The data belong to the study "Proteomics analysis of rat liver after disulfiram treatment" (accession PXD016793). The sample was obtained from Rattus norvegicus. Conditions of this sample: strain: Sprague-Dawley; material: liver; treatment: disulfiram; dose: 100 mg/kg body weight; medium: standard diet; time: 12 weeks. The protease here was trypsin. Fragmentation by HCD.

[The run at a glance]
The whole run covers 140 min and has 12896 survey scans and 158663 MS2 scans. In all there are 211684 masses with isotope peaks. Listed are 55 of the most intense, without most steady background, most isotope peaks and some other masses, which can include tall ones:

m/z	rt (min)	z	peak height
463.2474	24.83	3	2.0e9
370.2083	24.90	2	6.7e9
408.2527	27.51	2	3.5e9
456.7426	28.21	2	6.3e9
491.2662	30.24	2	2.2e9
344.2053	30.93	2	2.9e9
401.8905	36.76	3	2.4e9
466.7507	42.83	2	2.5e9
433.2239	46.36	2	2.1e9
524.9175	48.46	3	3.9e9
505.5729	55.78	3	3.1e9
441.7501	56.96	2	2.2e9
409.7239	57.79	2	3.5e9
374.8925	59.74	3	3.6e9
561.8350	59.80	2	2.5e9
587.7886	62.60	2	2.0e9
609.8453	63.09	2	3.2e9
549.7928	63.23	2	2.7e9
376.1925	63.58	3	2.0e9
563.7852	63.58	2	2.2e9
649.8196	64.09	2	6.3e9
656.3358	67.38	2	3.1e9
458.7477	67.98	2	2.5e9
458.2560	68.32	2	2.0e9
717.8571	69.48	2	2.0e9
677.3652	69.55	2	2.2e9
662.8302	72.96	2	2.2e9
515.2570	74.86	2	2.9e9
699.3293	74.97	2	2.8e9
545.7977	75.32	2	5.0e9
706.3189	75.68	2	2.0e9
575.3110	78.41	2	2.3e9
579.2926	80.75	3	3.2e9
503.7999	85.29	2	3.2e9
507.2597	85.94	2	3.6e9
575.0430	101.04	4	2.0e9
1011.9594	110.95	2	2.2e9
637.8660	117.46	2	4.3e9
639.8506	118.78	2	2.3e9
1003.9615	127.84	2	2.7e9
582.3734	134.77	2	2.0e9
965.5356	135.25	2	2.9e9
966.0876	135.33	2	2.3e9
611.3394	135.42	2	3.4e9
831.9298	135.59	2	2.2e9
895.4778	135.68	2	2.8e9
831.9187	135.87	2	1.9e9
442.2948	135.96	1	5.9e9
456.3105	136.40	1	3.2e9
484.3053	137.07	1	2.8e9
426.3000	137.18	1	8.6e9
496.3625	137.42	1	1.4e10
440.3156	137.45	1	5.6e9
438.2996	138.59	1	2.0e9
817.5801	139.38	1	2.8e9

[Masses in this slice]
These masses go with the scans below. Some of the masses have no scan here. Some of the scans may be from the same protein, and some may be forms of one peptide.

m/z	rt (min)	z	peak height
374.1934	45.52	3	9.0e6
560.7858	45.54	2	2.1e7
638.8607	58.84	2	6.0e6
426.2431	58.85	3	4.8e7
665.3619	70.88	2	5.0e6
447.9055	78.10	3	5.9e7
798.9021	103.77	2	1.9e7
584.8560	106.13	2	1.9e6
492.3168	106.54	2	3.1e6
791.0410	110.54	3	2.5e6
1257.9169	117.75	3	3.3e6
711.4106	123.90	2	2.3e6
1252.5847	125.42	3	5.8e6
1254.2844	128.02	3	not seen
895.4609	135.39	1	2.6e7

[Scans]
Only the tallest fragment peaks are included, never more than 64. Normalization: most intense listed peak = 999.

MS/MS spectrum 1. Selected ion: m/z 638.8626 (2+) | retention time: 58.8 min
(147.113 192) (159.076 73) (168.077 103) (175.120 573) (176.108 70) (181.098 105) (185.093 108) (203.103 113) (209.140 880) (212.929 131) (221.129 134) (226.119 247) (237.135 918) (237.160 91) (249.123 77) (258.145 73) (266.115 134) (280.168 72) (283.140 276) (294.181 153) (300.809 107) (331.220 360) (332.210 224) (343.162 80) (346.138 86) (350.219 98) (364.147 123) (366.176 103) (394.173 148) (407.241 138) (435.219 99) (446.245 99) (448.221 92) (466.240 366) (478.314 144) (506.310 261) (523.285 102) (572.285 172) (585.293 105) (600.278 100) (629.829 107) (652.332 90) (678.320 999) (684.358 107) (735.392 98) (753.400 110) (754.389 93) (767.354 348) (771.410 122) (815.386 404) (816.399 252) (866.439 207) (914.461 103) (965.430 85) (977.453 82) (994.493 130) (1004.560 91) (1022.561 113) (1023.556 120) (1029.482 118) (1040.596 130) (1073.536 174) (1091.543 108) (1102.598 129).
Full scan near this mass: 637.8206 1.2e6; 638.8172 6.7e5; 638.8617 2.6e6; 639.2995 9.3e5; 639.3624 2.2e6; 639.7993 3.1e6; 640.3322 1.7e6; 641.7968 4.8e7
Possible sequences:
1. HVLGVPLDDRR	99%
Fragment assignments: 175.120 is y1, 209.140 is a2, 237.135 is b2, 331.220 is y2, 332.210 is b3-H2O, 350.219 is b3, 407.241 is b4, 446.245 is y3, 478.314 is a5, 506.310 is b5, 753.400 is y6-H2O, 754.389 is y6-NH3, 771.410 is y6, 1023.556 is y9-NH3, 1040.596 is y9, 1102.598 is b10

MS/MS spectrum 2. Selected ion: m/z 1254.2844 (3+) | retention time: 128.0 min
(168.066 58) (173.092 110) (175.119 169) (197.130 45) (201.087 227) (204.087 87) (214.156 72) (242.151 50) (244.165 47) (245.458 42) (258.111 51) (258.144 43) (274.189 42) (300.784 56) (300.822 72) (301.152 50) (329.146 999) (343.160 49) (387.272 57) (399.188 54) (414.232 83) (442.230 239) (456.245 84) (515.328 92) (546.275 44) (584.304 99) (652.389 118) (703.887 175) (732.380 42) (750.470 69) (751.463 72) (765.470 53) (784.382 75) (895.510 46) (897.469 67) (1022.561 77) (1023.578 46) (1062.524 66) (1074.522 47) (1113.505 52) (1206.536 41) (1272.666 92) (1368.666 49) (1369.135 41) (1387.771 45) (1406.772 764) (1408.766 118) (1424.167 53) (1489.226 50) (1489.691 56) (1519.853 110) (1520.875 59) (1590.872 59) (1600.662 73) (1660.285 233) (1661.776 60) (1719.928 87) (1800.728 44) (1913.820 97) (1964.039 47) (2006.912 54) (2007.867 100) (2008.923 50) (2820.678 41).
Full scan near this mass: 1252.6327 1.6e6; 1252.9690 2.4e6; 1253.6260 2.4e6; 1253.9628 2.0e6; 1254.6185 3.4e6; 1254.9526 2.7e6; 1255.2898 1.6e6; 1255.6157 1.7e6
Possible sequences:
1. AEQLPSSALQGSEQQEDQDEALPSSIQELHQLVR	99%
Fragment assignments: 173.092 is a2, 175.119 is y1, 201.087 is b2, 214.156 is internal QL-CO, 242.151 is internal QL, 274.189 is y2, 301.152 is a3, 329.146 is b3, 343.160 is internal PSSA, 387.272 is y3, 414.232 is a4, 442.230 is b4, 456.245 is internal PSSAL, 515.328 is y4, 584.304 is internal PSSALQ, 652.389 is y5, 703.887 is y12++, 765.470 is y6, 784.382 is b8, 897.469 is b9, 1022.561 is y8, 1368.666 is y24++, 1406.772 is y12, 1424.167 is y25-NH3++, 1489.226 is y26++, 1519.853 is y13, 1590.872 is y14, 1660.285 is y30++, 1719.928 is y15

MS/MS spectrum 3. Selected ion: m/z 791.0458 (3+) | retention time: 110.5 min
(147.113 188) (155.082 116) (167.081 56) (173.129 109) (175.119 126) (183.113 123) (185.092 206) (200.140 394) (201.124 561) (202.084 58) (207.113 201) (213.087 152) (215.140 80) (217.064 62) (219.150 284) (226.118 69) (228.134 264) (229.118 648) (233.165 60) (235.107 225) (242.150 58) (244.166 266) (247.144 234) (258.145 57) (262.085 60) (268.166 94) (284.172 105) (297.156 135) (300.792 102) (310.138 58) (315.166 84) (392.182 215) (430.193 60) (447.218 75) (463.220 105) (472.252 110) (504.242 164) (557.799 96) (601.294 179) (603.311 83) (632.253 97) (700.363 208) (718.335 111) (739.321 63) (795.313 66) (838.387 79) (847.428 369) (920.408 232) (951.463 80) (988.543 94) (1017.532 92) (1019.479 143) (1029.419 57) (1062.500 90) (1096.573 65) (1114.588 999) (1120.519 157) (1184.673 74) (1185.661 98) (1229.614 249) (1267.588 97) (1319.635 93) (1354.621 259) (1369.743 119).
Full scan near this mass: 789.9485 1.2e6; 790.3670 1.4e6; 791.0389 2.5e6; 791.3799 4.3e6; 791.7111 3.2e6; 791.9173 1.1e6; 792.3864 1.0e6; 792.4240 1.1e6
Possible sequences:
1. VEYAYSDNSLDPGLFVESTHK	90%
Fragment assignments: 147.113 is y1, 155.082 is internal PG, 185.092 is internal DP-CO, 201.124 is a2, 202.084 is internal NS, 207.113 is internal YA-CO, 213.087 is internal DP, 219.150 is internal FV-CO, 229.118 is b2, 235.107 is internal YA, 247.144 is internal FV, 268.166 is internal PGL, 284.172 is y2, 297.156 is internal NSL-H2O, 315.166 is internal NSL, 392.182 is b3, 430.193 is internal DNSL, 463.220 is b4, 472.252 is y4, 557.799 is y10++, 601.294 is y5, 700.363 is y6, 847.428 is y7, 1017.532 is y9, 1029.419 is b9, 1096.573 is y10-H2O, 1114.588 is y10, 1229.614 is y11

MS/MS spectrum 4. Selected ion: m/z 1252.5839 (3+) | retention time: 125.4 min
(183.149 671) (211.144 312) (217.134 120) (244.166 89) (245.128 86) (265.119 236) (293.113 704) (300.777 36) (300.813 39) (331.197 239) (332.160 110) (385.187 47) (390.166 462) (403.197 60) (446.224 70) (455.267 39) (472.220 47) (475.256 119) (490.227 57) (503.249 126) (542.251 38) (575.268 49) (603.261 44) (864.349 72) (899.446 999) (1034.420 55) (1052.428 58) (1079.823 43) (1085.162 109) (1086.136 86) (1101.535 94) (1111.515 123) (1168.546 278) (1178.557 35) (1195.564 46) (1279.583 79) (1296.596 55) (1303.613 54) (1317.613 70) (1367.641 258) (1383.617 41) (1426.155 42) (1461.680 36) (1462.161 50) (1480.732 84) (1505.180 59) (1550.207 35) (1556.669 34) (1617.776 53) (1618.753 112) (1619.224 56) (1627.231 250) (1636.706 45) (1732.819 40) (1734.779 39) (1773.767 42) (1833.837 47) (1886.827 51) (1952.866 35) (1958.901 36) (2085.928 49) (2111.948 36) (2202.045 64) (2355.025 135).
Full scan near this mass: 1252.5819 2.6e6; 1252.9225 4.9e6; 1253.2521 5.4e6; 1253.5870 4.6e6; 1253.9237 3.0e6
Possible sequences:
1. YEPIPFSASMNESTPTGITDHIAQGPDPNLEDSPK	99%
Fragment assignments: 183.149 is internal PI-CO, 211.144 is internal PI, 217.134 is internal PF-CO, 244.166 is y2, 245.128 is internal PF, 265.119 is a2, 293.113 is b2, 331.197 is y3, 332.160 is internal PFS, 390.166 is b3, 403.197 is internal PFSA, 446.224 is y4, 455.267 is internal PIPF, 475.256 is a4, 490.227 is internal PFSAS, 503.249 is b4, 575.268 is y5, 899.446 is y8, 1101.535 is y21++, 1111.515 is y10, 1168.546 is y11, 1195.564 is y23++, 1279.583 is y12-NH3, 1296.596 is y12, 1367.641 is y13, 1426.155 is y27++, 1461.680 is y28++, 1480.732 is y14, 1505.180 is y29++, 1617.776 is y15, 1618.753 is y31-NH3++, 1627.231 is y31++, 1732.819 is y16, 1734.779 is b16-H2O, 1833.837 is y17, 2202.045 is y21

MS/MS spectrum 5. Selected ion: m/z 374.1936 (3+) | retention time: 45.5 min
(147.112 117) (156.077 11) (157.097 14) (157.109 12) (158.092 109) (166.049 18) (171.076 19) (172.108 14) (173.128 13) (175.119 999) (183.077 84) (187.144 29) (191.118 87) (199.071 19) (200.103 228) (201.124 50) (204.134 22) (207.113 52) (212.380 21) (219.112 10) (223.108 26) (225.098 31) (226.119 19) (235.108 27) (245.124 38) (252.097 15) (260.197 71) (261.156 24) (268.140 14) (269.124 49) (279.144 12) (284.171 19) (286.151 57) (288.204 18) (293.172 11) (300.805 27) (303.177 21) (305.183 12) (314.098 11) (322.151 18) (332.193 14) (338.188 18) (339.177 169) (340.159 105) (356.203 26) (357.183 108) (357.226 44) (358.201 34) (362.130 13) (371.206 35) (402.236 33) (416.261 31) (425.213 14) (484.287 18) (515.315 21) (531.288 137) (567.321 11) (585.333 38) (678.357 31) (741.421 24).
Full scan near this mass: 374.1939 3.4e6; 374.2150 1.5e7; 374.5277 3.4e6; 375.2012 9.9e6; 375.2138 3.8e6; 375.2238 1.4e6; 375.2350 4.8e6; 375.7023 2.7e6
Possible sequences:
1. ESYGVTLSHK	90%
Fragment assignments: 147.112 is y1, 199.071 is b2-H2O, 284.171 is y2, 293.172 is y5++, 362.130 is b3-H2O, 371.206 is y3, 484.287 is y4, 567.321 is y5-H2O, 585.333 is y5, 741.421 is y7

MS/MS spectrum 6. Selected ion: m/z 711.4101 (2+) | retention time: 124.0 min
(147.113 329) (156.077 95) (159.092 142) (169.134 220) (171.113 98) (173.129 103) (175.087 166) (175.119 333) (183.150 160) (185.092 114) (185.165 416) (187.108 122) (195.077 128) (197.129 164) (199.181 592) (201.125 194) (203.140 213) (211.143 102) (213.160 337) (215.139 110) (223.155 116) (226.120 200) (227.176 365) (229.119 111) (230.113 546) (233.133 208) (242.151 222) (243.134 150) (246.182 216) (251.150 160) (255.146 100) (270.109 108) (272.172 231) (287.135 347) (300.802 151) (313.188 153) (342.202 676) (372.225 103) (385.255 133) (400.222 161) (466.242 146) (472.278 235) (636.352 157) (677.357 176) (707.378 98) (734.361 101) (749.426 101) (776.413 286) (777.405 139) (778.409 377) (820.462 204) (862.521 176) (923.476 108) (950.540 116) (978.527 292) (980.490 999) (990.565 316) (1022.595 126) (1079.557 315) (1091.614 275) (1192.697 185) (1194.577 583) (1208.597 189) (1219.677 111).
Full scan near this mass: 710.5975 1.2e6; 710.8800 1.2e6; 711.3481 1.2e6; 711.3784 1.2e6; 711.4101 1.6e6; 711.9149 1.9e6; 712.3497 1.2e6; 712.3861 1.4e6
Possible sequences:
1. TQGLLASHGLLQLA	90%
Fragment assignments: 203.140 is y2, 230.113 is b2, 270.109 is b3-NH3, 287.135 is b3, 313.188 is y3-H2O, 372.225 is a4, 400.222 is b4, 820.462 is y8-H2O, 950.540 is a10, 978.527 is b10, 1022.595 is y10, 1091.614 is b11, 1192.697 is y12, 1219.677 is b12

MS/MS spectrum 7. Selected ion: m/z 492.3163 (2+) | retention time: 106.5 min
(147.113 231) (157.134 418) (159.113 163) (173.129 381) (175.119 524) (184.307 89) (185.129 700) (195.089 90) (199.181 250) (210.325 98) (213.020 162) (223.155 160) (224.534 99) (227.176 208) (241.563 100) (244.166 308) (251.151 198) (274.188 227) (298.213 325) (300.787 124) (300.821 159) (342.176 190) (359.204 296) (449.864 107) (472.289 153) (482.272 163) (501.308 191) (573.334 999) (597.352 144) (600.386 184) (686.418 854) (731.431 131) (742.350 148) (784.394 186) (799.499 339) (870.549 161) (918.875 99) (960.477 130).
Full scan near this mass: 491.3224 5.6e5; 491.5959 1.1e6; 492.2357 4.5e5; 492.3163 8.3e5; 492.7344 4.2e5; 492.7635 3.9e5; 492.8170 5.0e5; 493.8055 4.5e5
Possible sequences:
1. LAILTLPSR	99%
Fragment assignments: 157.134 is a2, 175.119 is y1, 185.129 is b2, 199.181 is internal IL-CO, 227.176 is internal IL, 298.213 is b3, 342.176 is y3-NH3, 359.204 is y3, 472.289 is y4, 573.334 is y5, 686.418 is y6, 799.499 is y7, 870.549 is y8

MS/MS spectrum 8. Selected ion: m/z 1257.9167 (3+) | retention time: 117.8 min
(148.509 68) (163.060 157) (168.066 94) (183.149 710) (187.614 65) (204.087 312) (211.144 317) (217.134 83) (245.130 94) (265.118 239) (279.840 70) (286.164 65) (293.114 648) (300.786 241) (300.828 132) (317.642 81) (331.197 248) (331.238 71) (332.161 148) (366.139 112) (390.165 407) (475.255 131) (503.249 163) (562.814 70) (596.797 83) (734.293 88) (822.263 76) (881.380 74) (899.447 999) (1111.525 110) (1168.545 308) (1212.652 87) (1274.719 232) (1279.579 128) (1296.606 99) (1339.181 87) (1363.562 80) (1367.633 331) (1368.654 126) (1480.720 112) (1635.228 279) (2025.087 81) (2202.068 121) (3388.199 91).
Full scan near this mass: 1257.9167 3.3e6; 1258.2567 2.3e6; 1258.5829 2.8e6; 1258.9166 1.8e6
Against scan 4, the neutral mass is about 16.00 Da heavier. The peaks in common include that scan's y3, y8, y10, y11, y12, y13, y14 and y21. Moved by the same mass, divided by the ion's charge: scan 4's y31++ to 1635.228.
Possible sequences:
1. YEPIPFSASM[Oxidation]NESTPTGITDHIAQGPDPNLEDSPK	90%
Fragment assignments: 183.149 is internal PI-CO, 211.144 is internal PI, 217.134 is internal PF-CO, 245.130 is internal PF, 265.118 is a2, 293.114 is b2, 331.197 is y3, 332.161 is internal PFS, 390.165 is b3, 475.255 is a4, 503.249 is b4, 899.447 is y8, 1111.525 is y10, 1168.545 is y11, 1279.579 is y12-NH3, 1296.606 is y12, 1367.633 is y13, 1480.720 is y14, 1635.228 is y31++, 2202.068 is y21

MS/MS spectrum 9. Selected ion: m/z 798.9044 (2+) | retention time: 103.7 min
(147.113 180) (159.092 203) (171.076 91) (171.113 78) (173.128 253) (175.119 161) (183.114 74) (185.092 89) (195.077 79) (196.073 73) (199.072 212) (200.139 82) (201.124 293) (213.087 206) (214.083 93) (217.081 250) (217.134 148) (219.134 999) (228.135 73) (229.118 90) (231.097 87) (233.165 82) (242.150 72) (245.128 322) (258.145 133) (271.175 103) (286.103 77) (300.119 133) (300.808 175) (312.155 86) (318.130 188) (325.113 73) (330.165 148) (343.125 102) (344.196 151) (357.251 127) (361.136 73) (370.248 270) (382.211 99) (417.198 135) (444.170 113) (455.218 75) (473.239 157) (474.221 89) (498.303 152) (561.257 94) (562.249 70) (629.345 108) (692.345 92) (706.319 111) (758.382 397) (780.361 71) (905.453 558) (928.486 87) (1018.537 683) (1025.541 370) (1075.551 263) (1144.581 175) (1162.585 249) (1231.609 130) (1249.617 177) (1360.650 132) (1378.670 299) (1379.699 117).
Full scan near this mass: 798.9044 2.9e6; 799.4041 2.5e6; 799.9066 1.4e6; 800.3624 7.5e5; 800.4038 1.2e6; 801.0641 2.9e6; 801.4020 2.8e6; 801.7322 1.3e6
Possible sequences:
1. KAAVQMEFLGSSETV	99%
Fragment assignments: 171.113 is internal AV, 183.114 is b2-NH3, 199.072 is internal SE-H2O, 200.139 is b2, 201.124 is y2-H2O, 213.087 is internal ET-H2O, 217.081 is internal SE, 219.134 is y2, 228.135 is internal VQ, 231.097 is internal ET, 242.150 is internal AAV, 258.145 is internal LGS, 271.175 is b3, 300.119 is internal SET-H2O, 318.130 is internal SET, 330.165 is y3-H2O, 361.136 is internal GSSE, 370.248 is b4, 417.198 is y4-H2O, 498.303 is b5, 561.257 is y6-H2O, 629.345 is b6, 692.345 is y7, 758.382 is b7, 905.453 is b8, 1018.537 is b9, 1075.551 is b10, 1144.581 is b11-H2O, 1162.585 is b11, 1231.609 is b12-H2O, 1249.617 is b12, 1360.650 is b13-H2O, 1378.670 is b13

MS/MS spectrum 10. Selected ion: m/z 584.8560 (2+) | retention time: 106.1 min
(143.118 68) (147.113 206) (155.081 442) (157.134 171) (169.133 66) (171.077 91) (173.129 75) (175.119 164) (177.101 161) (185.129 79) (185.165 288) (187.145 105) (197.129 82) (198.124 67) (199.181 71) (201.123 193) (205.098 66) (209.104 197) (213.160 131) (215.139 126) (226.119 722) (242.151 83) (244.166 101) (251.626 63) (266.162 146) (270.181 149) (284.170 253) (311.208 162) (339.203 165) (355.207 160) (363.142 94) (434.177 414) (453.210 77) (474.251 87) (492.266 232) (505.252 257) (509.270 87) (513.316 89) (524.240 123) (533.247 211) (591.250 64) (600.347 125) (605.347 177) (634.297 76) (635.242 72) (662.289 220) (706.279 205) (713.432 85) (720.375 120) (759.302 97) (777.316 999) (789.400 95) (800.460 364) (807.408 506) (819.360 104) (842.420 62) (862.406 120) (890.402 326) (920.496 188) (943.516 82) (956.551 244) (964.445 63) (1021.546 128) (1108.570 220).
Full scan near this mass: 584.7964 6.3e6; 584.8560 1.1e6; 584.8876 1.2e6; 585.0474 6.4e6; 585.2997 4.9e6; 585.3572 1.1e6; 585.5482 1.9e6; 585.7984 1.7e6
Possible sequences:
1. VLGVSLSPALGR	90%
Fragment assignments: 175.119 is y1, 185.165 is a2, 213.160 is b2, 270.181 is b3, 513.316 is y5, 600.347 is y6, 713.432 is y7, 800.460 is y8, 956.551 is y10

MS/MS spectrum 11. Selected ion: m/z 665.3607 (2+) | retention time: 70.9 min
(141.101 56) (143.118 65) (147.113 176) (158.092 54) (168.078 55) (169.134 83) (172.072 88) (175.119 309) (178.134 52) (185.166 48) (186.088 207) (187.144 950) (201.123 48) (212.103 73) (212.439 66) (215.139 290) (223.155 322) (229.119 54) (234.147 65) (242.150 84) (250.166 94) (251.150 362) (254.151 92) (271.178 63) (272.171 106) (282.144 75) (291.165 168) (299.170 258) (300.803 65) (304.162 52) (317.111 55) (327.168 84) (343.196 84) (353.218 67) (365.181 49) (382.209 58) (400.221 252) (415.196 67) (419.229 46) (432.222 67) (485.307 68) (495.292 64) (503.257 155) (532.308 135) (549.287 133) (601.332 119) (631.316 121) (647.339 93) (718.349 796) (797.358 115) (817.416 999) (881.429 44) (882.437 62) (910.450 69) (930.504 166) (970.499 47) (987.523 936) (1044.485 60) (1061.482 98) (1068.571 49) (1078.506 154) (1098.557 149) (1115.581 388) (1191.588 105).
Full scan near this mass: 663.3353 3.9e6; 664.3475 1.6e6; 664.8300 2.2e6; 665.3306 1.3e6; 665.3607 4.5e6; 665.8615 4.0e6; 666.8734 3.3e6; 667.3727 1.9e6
Possible sequences:
1. TLQGIVSQAQER	99%
Fragment assignments: 158.092 is y1-NH3, 175.119 is y1, 186.088 is internal QG, 187.144 is a2, 215.139 is b2, 242.150 is internal LQ, 299.170 is internal LQG, 304.162 is y2, 343.196 is b3, 382.209 is b4-H2O, 400.221 is b4, 415.196 is y3-NH3, 432.222 is y3, 495.292 is b5-H2O, 503.257 is y4, 549.287 is y10-H2O++, 631.316 is y5, 718.349 is y6, 817.416 is y7, 930.504 is y8, 970.499 is y9-NH3, 987.523 is y9, 1098.557 is y10-NH3, 1115.581 is y10

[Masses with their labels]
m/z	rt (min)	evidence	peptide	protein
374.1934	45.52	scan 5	ESYGVTLSHK	Ociad1
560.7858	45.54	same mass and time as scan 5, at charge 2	ESYGVTLSHK	Ociad1
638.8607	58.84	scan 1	HVLGVPLDDRR	Slc2a2
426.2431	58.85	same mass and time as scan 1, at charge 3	HVLGVPLDDRR	Slc2a2
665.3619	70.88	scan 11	TLQGIVSQAQER	a variant or close relative of Rabep2
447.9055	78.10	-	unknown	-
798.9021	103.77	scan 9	KAAVQMEFLGSSETV	a variant or close relative of Slc2a2
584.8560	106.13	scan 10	VLGVSLSPALGR	Gltpd2
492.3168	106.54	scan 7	LAILTLPSR	Gltpd2
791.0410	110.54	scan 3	VEYAYSDNSLDPGLFVESTHK	Mlx
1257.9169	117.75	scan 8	YEPIPFSASM[Oxidation]NESTPTGITDHIAQGPDPNLEDSPK	Ociad1
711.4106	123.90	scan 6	TQGLLASHGLLQLA	Gltpd2
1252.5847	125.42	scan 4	YEPIPFSASMNESTPTGITDHIAQGPDPNLEDSPK	Ociad1
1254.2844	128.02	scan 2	AEQLPSSALQGSEQQEDQDEALPSSIQELHQLVR	Rabep2
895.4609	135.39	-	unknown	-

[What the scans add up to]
- Scans 1 and 9: 2 peptides of Solute carrier family 2, facilitated glucose transporter member 2 (Slc2a2, P12336) or of its close relatives.
- Scans 2 and 11: 2 peptides of Rab GTPase-binding effector protein 2 (Rabep2, Q62835) or of its close relatives.
- Scans 4, 5 and 8: 2 peptides of OCIA domain-containing protein 1 (Ociad1, Q5XIG4). These scans cover residues 161-195 and 210-219 of its 247 residues.
- Scans 6, 7 and 10: 3 peptides of Glycolipid transfer protein domain containing 2 (Gltpd2, A0A8I5Y8A9). These scans cover residues 2-13, 274-282 and 316-329 of its 329 residues.